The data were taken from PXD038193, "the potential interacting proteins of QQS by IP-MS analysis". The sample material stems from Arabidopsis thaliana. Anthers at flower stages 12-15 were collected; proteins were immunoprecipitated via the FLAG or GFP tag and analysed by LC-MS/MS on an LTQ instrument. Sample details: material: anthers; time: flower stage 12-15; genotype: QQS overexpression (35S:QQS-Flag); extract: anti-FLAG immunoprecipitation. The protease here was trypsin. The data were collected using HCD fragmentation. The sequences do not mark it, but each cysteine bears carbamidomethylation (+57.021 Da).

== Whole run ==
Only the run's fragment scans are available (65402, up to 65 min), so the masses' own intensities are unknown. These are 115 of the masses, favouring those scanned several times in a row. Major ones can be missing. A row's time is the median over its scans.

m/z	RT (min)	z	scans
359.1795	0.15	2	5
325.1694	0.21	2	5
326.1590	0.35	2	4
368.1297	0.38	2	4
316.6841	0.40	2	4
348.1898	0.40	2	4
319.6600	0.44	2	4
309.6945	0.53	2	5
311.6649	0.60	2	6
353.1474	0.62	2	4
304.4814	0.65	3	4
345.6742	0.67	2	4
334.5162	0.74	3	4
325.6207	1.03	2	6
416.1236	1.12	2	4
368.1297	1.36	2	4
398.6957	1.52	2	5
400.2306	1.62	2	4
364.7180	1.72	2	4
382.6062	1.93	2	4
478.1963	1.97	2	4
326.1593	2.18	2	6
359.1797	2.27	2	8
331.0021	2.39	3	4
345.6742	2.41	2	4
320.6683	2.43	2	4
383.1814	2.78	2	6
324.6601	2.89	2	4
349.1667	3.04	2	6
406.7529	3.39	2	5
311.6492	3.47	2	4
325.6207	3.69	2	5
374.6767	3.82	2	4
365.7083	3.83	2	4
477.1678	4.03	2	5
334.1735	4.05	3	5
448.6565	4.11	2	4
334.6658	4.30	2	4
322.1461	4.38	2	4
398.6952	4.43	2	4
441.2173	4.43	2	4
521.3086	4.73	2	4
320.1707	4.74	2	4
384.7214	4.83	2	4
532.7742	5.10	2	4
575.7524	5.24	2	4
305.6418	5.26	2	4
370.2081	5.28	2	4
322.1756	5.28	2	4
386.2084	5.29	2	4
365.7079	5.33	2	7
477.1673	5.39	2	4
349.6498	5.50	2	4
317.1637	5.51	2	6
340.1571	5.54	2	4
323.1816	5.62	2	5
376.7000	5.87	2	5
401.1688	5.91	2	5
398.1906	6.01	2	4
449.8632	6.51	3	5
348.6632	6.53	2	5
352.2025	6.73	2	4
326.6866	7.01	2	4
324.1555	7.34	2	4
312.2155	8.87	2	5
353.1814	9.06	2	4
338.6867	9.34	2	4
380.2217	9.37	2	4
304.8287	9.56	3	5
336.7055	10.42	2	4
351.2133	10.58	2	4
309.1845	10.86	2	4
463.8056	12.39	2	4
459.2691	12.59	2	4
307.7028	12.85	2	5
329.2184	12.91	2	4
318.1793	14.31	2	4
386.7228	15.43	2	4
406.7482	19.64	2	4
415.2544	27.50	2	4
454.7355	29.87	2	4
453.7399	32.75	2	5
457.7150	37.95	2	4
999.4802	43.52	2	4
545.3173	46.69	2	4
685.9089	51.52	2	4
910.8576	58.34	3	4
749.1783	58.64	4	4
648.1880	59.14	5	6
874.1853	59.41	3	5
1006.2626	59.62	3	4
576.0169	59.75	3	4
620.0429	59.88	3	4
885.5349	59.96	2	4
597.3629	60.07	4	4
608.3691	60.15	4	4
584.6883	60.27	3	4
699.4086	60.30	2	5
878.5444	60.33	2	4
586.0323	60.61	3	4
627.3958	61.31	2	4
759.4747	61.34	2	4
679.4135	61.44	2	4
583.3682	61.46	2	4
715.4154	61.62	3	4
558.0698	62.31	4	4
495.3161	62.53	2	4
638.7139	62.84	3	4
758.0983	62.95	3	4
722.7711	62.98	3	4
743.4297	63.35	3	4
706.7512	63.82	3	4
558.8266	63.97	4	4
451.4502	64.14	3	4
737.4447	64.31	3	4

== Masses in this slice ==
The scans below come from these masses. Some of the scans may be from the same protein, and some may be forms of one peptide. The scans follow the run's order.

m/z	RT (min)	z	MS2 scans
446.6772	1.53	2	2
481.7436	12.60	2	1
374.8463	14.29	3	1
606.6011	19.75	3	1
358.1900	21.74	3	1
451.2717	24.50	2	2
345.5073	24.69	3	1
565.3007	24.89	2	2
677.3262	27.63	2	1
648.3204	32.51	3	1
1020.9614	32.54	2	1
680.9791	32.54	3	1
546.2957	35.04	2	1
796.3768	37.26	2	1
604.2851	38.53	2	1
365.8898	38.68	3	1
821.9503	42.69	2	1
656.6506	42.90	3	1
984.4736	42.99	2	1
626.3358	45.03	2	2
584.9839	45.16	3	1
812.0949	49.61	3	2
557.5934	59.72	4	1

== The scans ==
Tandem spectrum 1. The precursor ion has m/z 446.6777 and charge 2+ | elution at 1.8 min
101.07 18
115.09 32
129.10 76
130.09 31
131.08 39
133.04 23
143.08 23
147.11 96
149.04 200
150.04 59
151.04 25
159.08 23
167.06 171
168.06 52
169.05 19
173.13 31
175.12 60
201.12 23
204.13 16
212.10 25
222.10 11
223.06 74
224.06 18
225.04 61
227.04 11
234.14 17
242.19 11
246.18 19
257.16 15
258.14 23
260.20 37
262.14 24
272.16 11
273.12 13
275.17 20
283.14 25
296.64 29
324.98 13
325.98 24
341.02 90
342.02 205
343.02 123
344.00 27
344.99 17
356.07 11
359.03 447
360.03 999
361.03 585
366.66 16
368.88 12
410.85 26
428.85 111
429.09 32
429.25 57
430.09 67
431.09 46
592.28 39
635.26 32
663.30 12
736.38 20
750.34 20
Best match: CPPCCAK (0.90)
From: PHD finger protein ALFIN-LIKE 2 (AL2, Q9SRM4)
Peak identities: 129.10 y1-H2O; 130.09 y1-NH3; 133.04 a1; 147.11 y1; 201.12 y2-NH3; 366.66 y6^2; 635.26 y5

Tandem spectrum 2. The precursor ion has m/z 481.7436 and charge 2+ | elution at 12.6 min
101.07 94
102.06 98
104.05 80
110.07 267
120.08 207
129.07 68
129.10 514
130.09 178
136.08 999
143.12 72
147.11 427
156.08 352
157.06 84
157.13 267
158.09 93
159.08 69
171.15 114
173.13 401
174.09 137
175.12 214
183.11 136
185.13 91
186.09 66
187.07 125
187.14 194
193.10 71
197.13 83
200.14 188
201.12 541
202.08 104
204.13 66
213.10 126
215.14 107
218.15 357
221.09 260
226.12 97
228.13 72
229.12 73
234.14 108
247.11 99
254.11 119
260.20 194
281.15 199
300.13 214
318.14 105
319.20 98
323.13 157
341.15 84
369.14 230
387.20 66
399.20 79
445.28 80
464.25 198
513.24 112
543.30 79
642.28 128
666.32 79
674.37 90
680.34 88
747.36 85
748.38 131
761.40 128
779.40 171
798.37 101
Best match: NSSGELDIK (0.90)
From: Trafficking protein particle complex II-specific subunit 120 homolog (TRS120, Q9FY61)
Peak identities: 102.06 E immonium; 129.10 y1-H2O; 130.09 y1-NH3; 147.11 y1; 174.09 a2; 202.08 b2; 260.20 y2; 674.37 y6; 761.40 y7

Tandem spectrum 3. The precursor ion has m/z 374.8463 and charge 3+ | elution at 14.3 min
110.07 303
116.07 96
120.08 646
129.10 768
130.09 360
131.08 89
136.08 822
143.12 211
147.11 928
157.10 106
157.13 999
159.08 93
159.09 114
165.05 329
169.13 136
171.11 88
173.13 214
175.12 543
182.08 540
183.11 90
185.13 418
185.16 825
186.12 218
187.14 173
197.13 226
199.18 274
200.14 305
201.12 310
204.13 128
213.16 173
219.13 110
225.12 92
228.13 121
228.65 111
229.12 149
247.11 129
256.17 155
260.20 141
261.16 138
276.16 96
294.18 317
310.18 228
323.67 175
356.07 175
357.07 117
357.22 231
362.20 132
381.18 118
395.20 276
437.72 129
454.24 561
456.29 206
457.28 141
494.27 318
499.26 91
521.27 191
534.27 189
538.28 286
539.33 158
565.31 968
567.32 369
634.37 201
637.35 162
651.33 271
Best match: M[Oxidation]TLDFHTNK (0.99)
From: Small ribosomal subunit protein eS17z (RPS17A, P49205) (or a close relative)
Peak identities: 110.07 H immonium; 120.08 F immonium; 129.10 y1-H2O; 130.09 y1-NH3; 131.08 y2^2; 147.11 y1; 261.16 y2; 323.67 y5^2; 362.20 y3; 381.18 y6^2; 437.72 y7^2; 499.26 y4

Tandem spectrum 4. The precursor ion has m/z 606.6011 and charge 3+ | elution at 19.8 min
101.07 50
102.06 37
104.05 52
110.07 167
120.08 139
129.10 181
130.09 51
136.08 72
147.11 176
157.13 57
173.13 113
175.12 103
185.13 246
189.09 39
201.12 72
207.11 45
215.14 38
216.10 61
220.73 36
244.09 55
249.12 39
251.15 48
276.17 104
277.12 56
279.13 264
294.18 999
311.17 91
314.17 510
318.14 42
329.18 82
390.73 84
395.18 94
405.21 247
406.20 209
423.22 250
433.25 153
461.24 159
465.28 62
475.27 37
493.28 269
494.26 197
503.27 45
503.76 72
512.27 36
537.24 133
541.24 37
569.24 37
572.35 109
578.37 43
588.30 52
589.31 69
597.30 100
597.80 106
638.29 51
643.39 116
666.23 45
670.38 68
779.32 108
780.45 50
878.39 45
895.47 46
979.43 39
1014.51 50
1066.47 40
Best match: AWHVGPTDSDNTMSSGR (0.90)
From: Trafficking protein particle complex II-specific subunit 120 homolog (TRS120, Q9FY61)
Peak identities: 104.05 M immonium; 110.07 H immonium; 175.12 y1; 189.09 b3-H2O^2; 395.18 b3; 406.20 y4; 537.24 y5; 638.29 y6; 1066.47 b10

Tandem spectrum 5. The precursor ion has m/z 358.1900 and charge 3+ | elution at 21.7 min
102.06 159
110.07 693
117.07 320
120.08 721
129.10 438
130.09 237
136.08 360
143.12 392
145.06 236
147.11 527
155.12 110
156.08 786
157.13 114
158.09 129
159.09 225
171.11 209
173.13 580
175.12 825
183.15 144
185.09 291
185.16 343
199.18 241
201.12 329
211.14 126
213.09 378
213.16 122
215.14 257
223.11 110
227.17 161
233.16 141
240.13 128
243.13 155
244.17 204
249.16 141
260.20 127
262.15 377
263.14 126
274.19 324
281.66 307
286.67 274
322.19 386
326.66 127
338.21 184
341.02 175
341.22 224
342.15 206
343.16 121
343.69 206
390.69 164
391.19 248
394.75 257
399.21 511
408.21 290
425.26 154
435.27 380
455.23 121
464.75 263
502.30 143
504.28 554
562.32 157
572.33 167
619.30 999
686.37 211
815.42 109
Best match: GSLENHLFR (0.99)
From: Probable serine/threonine-protein kinase PBL2 (PBL2, O49839) (or a close relative)
Peak identities: 102.06 E immonium; 110.07 H immonium; 117.07 a2; 120.08 F immonium; 145.06 b2; 158.09 y1-NH3; 175.12 y1; 240.13 b3-H2O; 286.67 y4^2; 322.19 y2; 343.69 y5^2; 399.21 y6-H2O^2; 408.21 y6^2; 435.27 y3; 464.75 y7^2; 572.33 y4; 686.37 y5; 815.42 y6

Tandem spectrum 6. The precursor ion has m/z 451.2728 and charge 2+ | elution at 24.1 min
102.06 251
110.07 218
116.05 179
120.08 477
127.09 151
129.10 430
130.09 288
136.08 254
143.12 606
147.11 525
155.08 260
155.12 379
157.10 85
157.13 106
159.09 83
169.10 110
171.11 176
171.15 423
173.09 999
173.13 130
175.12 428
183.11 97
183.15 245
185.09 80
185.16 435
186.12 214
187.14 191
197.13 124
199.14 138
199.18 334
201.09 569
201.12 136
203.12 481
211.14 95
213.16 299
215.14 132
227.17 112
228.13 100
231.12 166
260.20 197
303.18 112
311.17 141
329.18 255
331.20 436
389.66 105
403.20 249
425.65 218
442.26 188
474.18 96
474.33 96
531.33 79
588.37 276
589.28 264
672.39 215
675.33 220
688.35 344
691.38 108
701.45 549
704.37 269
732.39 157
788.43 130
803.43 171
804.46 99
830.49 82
Best match: AEINTLIK (0.95)
From: Trafficking protein particle complex II-specific subunit 120 homolog (TRS120, Q9FY61)
Peak identities: 102.06 E immonium; 129.10 y1-H2O; 130.09 y1-NH3; 147.11 y1; 173.09 a2; 201.09 b2; 260.20 y2; 311.17 int INT-H2O; 329.18 int INT; 442.26 p-H2O^2; 474.33 y4; 588.37 y5; 701.45 y6; 830.49 y7

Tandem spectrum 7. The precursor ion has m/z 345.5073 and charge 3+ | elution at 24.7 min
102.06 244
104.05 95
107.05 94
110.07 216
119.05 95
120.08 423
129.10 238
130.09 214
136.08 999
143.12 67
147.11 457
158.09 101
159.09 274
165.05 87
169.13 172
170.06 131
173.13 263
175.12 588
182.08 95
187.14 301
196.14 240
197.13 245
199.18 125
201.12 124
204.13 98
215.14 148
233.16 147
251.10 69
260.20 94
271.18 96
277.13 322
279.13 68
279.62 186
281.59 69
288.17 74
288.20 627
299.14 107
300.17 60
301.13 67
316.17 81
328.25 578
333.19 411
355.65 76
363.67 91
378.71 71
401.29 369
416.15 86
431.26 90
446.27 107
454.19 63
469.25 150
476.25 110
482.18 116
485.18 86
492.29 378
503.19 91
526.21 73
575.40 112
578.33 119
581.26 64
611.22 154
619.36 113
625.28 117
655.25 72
Best match: DYHSMLLR (0.99)
From: Trafficking protein particle complex II-specific subunit 120 homolog (TRS120, Q9FY61)
Peak identities: 104.05 M immonium; 110.07 H immonium; 136.08 Y immonium; 158.09 y1-NH3; 175.12 y1; 251.10 a2; 271.18 y2-NH3; 288.20 y2; 378.71 y6^2; 401.29 y3; 416.15 b3; 485.18 b4-H2O; 503.19 b4; 619.36 y5

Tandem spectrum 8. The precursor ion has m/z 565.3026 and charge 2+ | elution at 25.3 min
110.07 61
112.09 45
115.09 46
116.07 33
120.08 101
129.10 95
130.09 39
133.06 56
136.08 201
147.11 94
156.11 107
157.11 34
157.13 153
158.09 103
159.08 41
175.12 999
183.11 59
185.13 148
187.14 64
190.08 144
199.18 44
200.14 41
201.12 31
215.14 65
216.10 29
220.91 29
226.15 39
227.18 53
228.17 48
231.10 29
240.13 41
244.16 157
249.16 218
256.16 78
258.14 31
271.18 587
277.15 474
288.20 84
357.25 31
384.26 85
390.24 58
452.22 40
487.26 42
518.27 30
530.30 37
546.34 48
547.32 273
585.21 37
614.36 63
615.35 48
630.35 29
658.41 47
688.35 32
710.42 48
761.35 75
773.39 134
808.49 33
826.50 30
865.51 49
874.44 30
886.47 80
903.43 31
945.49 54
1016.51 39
Best match: IAAINEAGGWK (0.90)
From: Glucomannan 4-beta-mannosyltransferase 2 (CSLA2, Q9FNI7) (or a close relative)
Peak identities: 129.10 y1-H2O; 130.09 y1-NH3; 147.11 y1; 157.13 a2; 185.13 b2; 228.17 a3; 256.16 b3; 518.27 y5; 761.35 y7; 874.44 y8; 1016.51 y10

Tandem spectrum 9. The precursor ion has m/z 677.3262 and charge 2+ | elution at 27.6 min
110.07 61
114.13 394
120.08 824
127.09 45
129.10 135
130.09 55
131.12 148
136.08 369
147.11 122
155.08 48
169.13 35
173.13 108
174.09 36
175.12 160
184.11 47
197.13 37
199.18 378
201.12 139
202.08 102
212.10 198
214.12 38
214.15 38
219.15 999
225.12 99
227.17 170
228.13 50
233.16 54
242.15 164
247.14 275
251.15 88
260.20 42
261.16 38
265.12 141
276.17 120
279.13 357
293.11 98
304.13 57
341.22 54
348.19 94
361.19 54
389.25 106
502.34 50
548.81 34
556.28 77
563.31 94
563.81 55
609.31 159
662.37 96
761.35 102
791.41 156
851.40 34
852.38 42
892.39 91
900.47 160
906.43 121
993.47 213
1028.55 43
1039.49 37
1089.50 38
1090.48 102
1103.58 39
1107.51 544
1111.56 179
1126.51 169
Best match: FVNSDECLLTR (0.99)
From: Glucomannan 4-beta-mannosyltransferase 2 (CSLA2, Q9FNI7)
Peak identities: 120.08 F immonium; 174.09 int NS-CO; 175.12 y1; 199.18 int LL-CO; 202.08 int NS; 214.12 int VN; 219.15 a2; 227.17 int LL; 247.14 b2; 276.17 y2; 361.19 b3; 389.25 y3; 502.34 y4; 662.37 y5; 791.41 y6; 906.43 y7; 993.47 y8; 1089.50 y9-H2O; 1090.48 y9-NH3; 1107.51 y9

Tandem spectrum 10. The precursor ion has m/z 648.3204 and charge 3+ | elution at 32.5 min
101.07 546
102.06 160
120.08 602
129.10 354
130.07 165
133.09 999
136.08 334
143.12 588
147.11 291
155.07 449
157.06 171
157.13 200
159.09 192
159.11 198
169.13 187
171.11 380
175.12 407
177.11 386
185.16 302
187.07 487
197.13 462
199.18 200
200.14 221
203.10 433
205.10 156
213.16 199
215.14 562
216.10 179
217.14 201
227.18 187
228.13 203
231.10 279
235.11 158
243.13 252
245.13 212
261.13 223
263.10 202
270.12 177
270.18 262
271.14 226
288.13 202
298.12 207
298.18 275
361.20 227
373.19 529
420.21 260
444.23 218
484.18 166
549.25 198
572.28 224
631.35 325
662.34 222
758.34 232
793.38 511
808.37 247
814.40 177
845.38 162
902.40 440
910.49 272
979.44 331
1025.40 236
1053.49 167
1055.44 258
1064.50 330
Best match: LTTPVVSGASQGSGEYFSR (0.90)
From: Protein ASPARTIC PROTEASE IN GUARD CELL 1 (ASPG1, Q9LS40)
Peak identities: 101.07 Q immonium; 102.06 E immonium; 120.08 F immonium; 136.08 Y immonium; 175.12 y1; 197.13 b2-H2O; 215.14 b2; 216.10 int SGA; 298.18 b3-H2O; 572.28 y4; 758.34 y6; 845.38 y7; 902.40 y8

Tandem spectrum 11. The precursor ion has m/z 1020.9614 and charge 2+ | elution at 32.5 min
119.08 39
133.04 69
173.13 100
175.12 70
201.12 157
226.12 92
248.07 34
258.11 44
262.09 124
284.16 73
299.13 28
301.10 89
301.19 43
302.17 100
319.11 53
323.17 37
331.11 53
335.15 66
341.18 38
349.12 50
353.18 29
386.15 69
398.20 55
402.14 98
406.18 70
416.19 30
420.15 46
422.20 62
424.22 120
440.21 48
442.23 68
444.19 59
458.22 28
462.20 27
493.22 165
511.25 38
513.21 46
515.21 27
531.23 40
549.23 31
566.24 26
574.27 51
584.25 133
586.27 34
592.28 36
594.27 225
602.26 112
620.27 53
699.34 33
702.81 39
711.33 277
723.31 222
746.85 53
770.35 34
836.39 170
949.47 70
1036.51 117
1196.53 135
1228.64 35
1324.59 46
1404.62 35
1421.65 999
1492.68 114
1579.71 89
Best match: SLTCSAPQCSLLETSACR (0.99)
From: Protein ASPARTIC PROTEASE IN GUARD CELL 1 (ASPG1, Q9LS40)
Peak identities: 133.04 C(cam) immonium; 173.13 a2; 175.12 y1; 201.12 b2; 226.12 int PQ; 248.07 int CS; 262.09 int TC; 284.16 b3-H2O; 301.10 int CSA-H2O; 302.17 b3; 319.11 int CSA; 331.11 int TCS-H2O; 335.15 y2; 349.12 int TCS; 386.15 int PQC; 406.18 y3; 420.15 int TCSA; 444.19 b4-H2O; 462.20 b4; 493.22 y4; 531.23 b5-H2O; 549.23 b5; 586.27 int PQCSL; 592.28 a6; 594.27 y5; 602.26 b6-H2O; 620.27 b6; 699.34 int PQCSLL; 702.81 y12-NH3^2; 711.33 y12^2; 723.31 y6; 746.85 y13^2; 836.39 y7; 949.47 y8; 1036.51 y9; 1196.53 y10; 1324.59 y11; 1404.62 y12-NH3; 1421.65 y12; 1492.68 y13; 1579.71 y14

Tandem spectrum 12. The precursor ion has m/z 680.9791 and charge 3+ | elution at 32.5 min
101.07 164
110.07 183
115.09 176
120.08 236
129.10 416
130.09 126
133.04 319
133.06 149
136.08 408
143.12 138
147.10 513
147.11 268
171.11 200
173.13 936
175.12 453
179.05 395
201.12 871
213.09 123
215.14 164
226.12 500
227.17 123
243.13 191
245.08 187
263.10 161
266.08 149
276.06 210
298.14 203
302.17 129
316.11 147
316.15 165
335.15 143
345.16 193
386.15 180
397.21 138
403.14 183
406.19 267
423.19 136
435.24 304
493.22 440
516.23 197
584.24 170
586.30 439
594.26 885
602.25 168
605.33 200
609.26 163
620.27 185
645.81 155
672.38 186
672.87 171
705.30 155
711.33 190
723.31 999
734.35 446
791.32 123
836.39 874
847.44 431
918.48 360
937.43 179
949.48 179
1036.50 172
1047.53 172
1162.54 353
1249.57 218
The same neutral mass as scan 11, in a different charge state and at about the same time. Shared peaks include that scan's y3, y4, y5, y6, y7, y8, y9 and y12^2.
Best match: SLTCSAPQCSLLETSACR (0.99)
From: Protein ASPARTIC PROTEASE IN GUARD CELL 1 (ASPG1, Q9LS40)
Peak identities: 101.07 Q immonium; 133.04 C(cam) immonium; 173.13 a2; 175.12 y1; 201.12 b2; 302.17 b3; 335.15 y2; 386.15 int PQC; 406.19 y3; 493.22 y4; 594.26 y5; 620.27 b6; 705.30 y6-H2O; 711.33 y12^2; 723.31 y6; 836.39 y7; 949.48 y8; 1036.50 y9
Another precursor seems to contribute: LSDEAIEDTLEK [z=2] - 147.11 y1; 316.15 b3; 516.23 b5; 734.35 y6; 847.44 y7; 918.48 y8; 1162.54 y10; 1249.57 y11

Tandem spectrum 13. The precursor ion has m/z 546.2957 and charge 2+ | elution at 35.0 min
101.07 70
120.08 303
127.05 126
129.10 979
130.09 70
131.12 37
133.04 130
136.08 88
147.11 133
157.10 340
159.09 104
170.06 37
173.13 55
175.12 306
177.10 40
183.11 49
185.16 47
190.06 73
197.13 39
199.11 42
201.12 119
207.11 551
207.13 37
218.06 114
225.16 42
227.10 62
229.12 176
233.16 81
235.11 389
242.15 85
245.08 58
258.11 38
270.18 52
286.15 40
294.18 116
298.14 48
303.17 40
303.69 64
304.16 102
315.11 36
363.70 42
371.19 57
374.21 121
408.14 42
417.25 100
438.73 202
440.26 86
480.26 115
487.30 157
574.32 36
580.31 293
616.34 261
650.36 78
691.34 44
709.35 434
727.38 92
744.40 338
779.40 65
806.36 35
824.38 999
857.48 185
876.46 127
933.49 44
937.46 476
Best match: SFIQEIAQR (0.99)
From: Trafficking protein particle complex II-specific subunit 120 homolog (TRS120, Q9FY61)
Peak identities: 101.07 Q immonium; 120.08 F immonium; 175.12 y1; 207.11 a2; 235.11 b2; 286.15 y2-NH3; 303.17 y2; 363.70 y6-H2O^2; 371.19 int IQE; 374.21 y3; 487.30 y4; 616.34 y5; 744.40 y6; 857.48 y7

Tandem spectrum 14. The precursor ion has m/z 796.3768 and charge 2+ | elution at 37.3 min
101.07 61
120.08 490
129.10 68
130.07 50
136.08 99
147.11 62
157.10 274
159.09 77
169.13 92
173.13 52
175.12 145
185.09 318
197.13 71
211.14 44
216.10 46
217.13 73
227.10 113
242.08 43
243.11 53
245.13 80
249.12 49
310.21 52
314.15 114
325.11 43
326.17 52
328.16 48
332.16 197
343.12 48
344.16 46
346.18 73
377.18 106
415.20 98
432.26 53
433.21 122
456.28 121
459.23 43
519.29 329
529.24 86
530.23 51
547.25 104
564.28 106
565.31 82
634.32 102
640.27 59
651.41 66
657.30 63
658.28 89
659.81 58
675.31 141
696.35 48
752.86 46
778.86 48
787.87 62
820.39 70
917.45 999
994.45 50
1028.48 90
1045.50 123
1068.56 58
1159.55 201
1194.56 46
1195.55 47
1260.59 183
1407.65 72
Best match: SPFTNQPWDSGSLR (0.99)
From: Trafficking protein particle complex II-specific subunit 120 homolog (TRS120, Q9FY61)
Peak identities: 101.07 Q immonium; 120.08 F immonium; 157.10 a2; 159.09 W immonium; 175.12 y1; 185.09 b2; 216.10 int TN; 217.13 int PF-CO; 243.11 int NQ; 245.13 int PF; 249.12 int FT; 314.15 b3-H2O; 328.16 int PFT-H2O; 332.16 b3; 346.18 int PFT; 415.20 b4-H2O; 432.26 y4; 433.21 b4; 459.23 y8^2; 519.29 y5; 529.24 b5-H2O; 547.25 b5; 634.32 y6; 657.30 b6-H2O; 658.28 b6-NH3; 675.31 b6; 752.86 y13^2; 787.87 p-NH3^2; 820.39 y7; 917.45 y8; 1028.48 y9-NH3; 1045.50 y9; 1159.55 y10; 1260.59 y11; 1407.65 y12

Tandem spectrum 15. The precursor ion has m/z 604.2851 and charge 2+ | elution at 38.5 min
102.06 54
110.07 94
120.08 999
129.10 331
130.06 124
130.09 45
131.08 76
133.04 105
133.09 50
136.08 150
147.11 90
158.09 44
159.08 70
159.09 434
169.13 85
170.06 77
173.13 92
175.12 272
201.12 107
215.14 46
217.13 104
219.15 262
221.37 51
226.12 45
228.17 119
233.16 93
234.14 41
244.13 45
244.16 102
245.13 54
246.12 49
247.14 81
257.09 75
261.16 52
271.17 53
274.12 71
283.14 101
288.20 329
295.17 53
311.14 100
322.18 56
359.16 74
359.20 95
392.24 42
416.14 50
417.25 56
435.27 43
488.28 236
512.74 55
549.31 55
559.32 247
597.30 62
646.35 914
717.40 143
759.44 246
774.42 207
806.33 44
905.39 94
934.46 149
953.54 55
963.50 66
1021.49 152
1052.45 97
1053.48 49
Best match: WSCGPANLFR (0.99)
From: Glucomannan 4-beta-mannosyltransferase 2 (CSLA2, Q9FNI7) (or a close relative)
Peak identities: 120.08 F immonium; 133.04 C(cam) immonium; 158.09 y1-NH3; 159.09 W immonium; 175.12 y1; 226.12 int GPA; 246.12 a2; 274.12 b2; 322.18 y2; 359.20 y6^2; 416.14 b3-H2O; 435.27 y3; 549.31 y4; 717.40 y6; 774.42 y7; 934.46 y8; 1021.49 y9

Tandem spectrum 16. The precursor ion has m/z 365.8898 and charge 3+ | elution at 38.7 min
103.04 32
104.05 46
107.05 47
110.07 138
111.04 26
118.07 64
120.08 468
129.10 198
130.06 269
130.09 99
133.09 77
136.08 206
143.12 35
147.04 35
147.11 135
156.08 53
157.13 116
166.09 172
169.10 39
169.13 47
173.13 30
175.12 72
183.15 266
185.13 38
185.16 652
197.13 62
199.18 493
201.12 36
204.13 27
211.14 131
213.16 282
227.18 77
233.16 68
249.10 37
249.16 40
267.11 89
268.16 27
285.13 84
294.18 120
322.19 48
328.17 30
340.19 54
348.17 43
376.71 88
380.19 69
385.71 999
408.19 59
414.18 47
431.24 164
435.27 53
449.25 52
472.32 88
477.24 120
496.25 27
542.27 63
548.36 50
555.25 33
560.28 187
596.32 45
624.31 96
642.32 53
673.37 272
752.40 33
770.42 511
Best match: VLIPLEHFK (0.99)
From: Trafficking protein particle complex II-specific subunit 120 homolog (TRS120, Q9FY61)
Peak identities: 110.07 H immonium; 120.08 F immonium; 129.10 y1-H2O; 130.09 y1-NH3; 147.11 y1; 183.15 int IP-CO; 185.16 a2; 199.18 int LI-CO; 211.14 int IP; 213.16 b2; 227.18 int LI; 249.10 int EH-H2O; 267.11 int EH; 285.13 int HF; 294.18 y2; 340.19 int PLE; 376.71 y6-H2O^2; 380.19 int LEH; 385.71 y6^2; 414.18 int EHF; 431.24 y3; 477.24 int PLEH; 542.27 y4-H2O; 560.28 y4; 624.31 int PLEHF; 673.37 y5; 752.40 y6-H2O; 770.42 y6

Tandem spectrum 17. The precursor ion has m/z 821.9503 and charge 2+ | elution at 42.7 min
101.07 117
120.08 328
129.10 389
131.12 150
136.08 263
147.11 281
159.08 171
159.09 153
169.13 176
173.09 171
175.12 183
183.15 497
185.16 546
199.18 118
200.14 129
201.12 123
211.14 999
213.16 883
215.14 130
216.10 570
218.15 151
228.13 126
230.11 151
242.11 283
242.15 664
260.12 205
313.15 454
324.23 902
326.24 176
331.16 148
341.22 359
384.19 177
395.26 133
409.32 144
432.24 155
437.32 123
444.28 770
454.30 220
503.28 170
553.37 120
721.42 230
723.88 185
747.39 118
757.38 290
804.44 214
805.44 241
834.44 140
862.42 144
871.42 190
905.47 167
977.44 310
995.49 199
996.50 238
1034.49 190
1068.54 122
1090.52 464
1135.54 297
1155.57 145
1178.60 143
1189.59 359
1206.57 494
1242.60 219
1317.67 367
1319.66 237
Best match: LVIQVLDDSTDPTVK (0.99)
From: Glucomannan 4-beta-mannosyltransferase 2 (CSLA2, Q9FNI7)
Peak identities: 101.07 Q immonium; 129.10 y1-H2O; 147.11 y1; 185.16 a2; 213.16 b2; 326.24 b3; 341.22 int VIQ; 444.28 y4; 454.30 b4; 553.37 b5; 747.39 y7; 862.42 y8; 977.44 y9; 1090.52 y10; 1189.59 y11

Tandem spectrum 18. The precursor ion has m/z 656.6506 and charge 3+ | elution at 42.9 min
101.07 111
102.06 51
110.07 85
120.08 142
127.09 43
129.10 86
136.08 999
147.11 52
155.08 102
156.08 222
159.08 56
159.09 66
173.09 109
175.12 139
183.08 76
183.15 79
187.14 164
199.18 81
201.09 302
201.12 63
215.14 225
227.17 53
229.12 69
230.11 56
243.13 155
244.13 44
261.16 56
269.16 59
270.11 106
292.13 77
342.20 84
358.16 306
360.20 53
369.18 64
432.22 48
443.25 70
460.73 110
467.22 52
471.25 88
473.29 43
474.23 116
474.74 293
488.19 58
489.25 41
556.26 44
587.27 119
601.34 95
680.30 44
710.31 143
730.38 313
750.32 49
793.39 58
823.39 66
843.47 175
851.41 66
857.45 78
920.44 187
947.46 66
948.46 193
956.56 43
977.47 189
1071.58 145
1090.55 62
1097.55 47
Best match: TGAEEVYQLGPLNEYER (0.99)
From: Malate dehydrogenase 2, peroxisomal (PMDH2, Q9ZP05)
Peak identities: 101.07 Q immonium; 102.06 E immonium; 136.08 Y immonium; 159.08 b2; 175.12 y1; 230.11 b3; 460.73 y7^2; 467.22 y3; 488.19 b5; 587.27 b6; 710.31 y5; 750.32 b7; 823.39 y6; 920.44 y7; 977.47 y8; 1090.55 y9
Another precursor seems to contribute: LEDLIEQLNAR [z=2] - 243.13 b2; 358.16 b3; 360.20 y3; 471.25 b4; 601.34 y5; 730.38 y6; 843.47 y7; 1071.58 y9

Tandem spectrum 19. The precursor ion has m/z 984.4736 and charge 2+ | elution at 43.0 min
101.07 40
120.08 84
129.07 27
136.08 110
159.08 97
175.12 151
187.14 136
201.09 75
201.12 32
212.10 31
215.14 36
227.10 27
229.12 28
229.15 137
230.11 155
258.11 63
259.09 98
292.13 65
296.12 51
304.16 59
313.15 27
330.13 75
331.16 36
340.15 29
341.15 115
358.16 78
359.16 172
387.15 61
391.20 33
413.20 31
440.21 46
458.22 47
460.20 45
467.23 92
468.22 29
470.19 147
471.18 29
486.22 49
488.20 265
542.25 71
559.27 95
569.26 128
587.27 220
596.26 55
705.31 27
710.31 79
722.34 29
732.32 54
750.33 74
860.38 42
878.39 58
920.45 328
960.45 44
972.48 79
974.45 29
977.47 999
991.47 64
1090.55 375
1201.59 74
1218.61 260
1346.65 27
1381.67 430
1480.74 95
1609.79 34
Same neutral mass as scan 18, in a different charge state and at about the same time. Recurring here: scan 18's b6, b7, y1, y3, y5, y7, y8 and y9.
Best match: TGAEEVYQLGPLNEYER (0.99)
From: Malate dehydrogenase 2, peroxisomal (PMDH2, Q9ZP05)
Peak identities: 101.07 Q immonium; 129.07 int GA; 136.08 Y immonium; 159.08 b2; 175.12 y1; 201.09 int AE; 201.12 int EV-CO; 212.10 b3-H2O; 229.12 int EV; 230.11 b3; 258.11 int GAE; 259.09 int EE; 292.13 int YQ; 304.16 y2; 330.13 int AEE; 341.15 b4-H2O; 358.16 int EEV; 359.16 b4; 387.15 int GAEE; 391.20 int VYQ; 460.20 a5; 467.23 y3; 470.19 b5-H2O; 488.20 b5; 559.27 a6; 569.26 b6-H2O; 587.27 b6; 596.26 y4; 710.31 y5; 722.34 a7; 732.32 b7-H2O; 750.33 b7; 860.38 b8-H2O; 878.39 b8; 920.45 y7; 960.45 y8-NH3; 974.45 b9-NH3; 977.47 y8; 991.47 b9; 1090.55 y9; 1201.59 y10-NH3; 1218.61 y10; 1381.67 y11; 1480.74 y12; 1609.79 y13

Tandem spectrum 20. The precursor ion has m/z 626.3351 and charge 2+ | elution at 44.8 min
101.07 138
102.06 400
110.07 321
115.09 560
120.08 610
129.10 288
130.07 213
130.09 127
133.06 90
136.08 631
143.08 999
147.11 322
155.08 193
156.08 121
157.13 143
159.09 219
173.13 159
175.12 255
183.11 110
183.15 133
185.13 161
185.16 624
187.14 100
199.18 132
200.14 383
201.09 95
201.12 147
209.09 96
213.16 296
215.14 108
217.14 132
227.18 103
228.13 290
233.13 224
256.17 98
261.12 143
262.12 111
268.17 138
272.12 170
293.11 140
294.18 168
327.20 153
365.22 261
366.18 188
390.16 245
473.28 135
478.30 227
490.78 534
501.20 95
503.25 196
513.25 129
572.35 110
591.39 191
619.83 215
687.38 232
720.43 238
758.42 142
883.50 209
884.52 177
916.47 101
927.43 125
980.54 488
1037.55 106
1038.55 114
Best match: AAEPYEIIAFK (0.99)
From: hypothetical protein (AT9943_LOCUS8299, A0A7G2EEZ1)
Peak identities: 102.06 E immonium; 115.09 a2; 120.08 F immonium; 129.10 y1-H2O; 130.09 y1-NH3; 136.08 Y immonium; 143.08 b2; 147.11 y1; 272.12 b3; 294.18 y2; 365.22 y3; 390.16 int EPY; 478.30 y4; 490.78 y8^2; 503.25 int PYEI; 591.39 y5; 687.38 int PYEIIA; 720.43 y6; 883.50 y7; 980.54 y8

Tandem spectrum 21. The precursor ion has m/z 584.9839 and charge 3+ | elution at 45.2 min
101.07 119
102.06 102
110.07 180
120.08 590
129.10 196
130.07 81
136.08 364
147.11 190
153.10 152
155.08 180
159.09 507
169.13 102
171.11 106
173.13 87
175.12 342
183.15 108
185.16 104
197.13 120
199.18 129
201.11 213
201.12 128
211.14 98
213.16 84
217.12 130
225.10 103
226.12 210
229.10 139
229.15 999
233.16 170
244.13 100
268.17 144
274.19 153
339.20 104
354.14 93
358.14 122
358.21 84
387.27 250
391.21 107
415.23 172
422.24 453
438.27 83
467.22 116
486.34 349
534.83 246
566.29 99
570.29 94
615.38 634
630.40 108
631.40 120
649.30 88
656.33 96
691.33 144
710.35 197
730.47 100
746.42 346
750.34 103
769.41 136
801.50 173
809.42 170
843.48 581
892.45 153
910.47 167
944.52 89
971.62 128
Best match: GSVLSHEVTPMEVLVR (0.99)
From: Trafficking protein particle complex II-specific subunit 120 homolog (TRS120, Q9FY61)
Peak identities: 102.06 E immonium; 110.07 H immonium; 175.12 y1; 226.12 b3-H2O; 244.13 b3; 274.19 y2; 339.20 b4-H2O; 354.14 int SHE; 358.14 int PME; 387.27 y3; 422.24 y7^2; 467.22 int LSHE; 486.34 y4; 615.38 y5; 710.35 b7; 746.42 y6; 809.42 b8; 843.48 y7; 892.45 b9-H2O; 910.47 b9; 944.52 y8

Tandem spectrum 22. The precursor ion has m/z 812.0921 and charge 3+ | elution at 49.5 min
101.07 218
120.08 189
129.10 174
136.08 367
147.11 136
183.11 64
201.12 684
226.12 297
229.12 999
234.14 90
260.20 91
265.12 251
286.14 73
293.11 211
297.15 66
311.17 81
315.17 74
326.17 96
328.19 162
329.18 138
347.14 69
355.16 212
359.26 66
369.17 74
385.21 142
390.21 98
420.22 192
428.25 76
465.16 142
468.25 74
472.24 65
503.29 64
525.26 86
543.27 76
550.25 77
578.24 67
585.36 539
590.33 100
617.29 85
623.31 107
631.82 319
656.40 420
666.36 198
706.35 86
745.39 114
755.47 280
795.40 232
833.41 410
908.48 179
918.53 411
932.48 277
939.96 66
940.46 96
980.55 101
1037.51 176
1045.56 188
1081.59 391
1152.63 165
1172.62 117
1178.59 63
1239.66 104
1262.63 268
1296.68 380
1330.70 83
Best match: LSQVKPPSSFTPQEIEYLTNR (0.99)
From: Malate dehydrogenase 2, peroxisomal (PMDH2, Q9ZP05)
Peak identities: 101.07 Q immonium; 120.08 F immonium; 136.08 Y immonium; 183.11 b2-H2O; 201.12 b2; 297.15 int SQV-H2O; 311.17 b3-H2O; 315.17 int SQV; 329.18 b3; 355.16 int PQE; 369.17 int PPSS; 390.21 y3; 428.25 b4; 468.25 int PQEI; 503.29 y4; 617.29 int PPSSFT; 623.31 y10-NH3^2; 631.82 y10^2; 666.36 y5; 745.39 y19^3; 795.40 y6; 908.48 y7; 939.96 y16^2; 940.46 y16^2 13C; 1037.51 y8; 1172.62 b11; 1262.63 y10

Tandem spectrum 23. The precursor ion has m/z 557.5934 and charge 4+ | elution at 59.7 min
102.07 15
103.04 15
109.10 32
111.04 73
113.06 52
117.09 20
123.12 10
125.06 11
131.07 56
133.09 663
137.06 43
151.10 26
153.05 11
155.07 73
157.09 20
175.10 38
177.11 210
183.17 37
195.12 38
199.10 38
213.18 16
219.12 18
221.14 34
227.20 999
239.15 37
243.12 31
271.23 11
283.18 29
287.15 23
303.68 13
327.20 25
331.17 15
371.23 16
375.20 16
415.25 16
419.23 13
Best match: unidentified

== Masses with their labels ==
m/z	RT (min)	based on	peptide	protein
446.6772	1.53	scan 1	CPPCCAK	AL2
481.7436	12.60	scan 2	NSSGELDIK	TRS120
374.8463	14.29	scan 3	M[Oxidation]TLDFHTNK	RPS17A (or a close relative)
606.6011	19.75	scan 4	AWHVGPTDSDNTMSSGR	TRS120
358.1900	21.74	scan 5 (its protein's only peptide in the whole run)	GSLENHLFR	PBL2 (or a close relative) (rests on one peptide)
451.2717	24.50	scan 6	AEINTLIK	TRS120
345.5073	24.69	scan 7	DYHSMLLR	TRS120
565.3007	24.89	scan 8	IAAINEAGGWK	CSLA2 (or a close relative)
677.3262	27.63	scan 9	FVNSDECLLTR	CSLA2
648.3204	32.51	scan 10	LTTPVVSGASQGSGEYFSR	ASPG1
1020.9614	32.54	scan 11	SLTCSAPQCSLLETSACR	ASPG1
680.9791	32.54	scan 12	SLTCSAPQCSLLETSACR	ASPG1
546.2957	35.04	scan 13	SFIQEIAQR	TRS120
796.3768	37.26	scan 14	SPFTNQPWDSGSLR	TRS120
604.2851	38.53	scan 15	WSCGPANLFR	CSLA2 (or a close relative)
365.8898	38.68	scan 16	VLIPLEHFK	TRS120
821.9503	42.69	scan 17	LVIQVLDDSTDPTVK	CSLA2
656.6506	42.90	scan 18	TGAEEVYQLGPLNEYER	PMDH2
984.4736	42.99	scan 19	TGAEEVYQLGPLNEYER	PMDH2
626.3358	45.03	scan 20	AAEPYEIIAFK	hypothetical protein (A0A7G2EEZ1)
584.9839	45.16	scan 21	GSVLSHEVTPMEVLVR	TRS120
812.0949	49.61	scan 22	LSQVKPPSSFTPQEIEYLTNR	PMDH2
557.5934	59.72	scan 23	no label	-

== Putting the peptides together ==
- Scans 2, 4, 6, 7, 13, 14, 16 and 21: 8 peptides of Trafficking protein particle complex II-specific subunit 120 homolog (TRS120, Q9FY61). These scans cover residues 30-37, 56-69, 296-304, 772-788, 946-954, 987-994, 1009-1017 and 1063-1078 of its 1186 residues.
- Scans 8, 9, 15 and 17: 4 peptides of Glucomannan 4-beta-mannosyltransferase 2 (CSLA2, Q9FNI7). These scans cover residues 129-143, 227-237, 272-282 and 329-338 of its 534 residues. 2 of the peptides could also come from a close relative.
- Scans 10, 11 and 12: 2 peptides of Protein ASPARTIC PROTEASE IN GUARD CELL 1 (ASPG1, Q9LS40). These scans cover residues 147-165 and 214-231 of its 500 residues.
- Scans 18, 19 and 22: 2 peptides of Malate dehydrogenase 2, peroxisomal (PMDH2, Q9ZP05). These scans cover residues 227-247 and 315-331 of its 354 residues.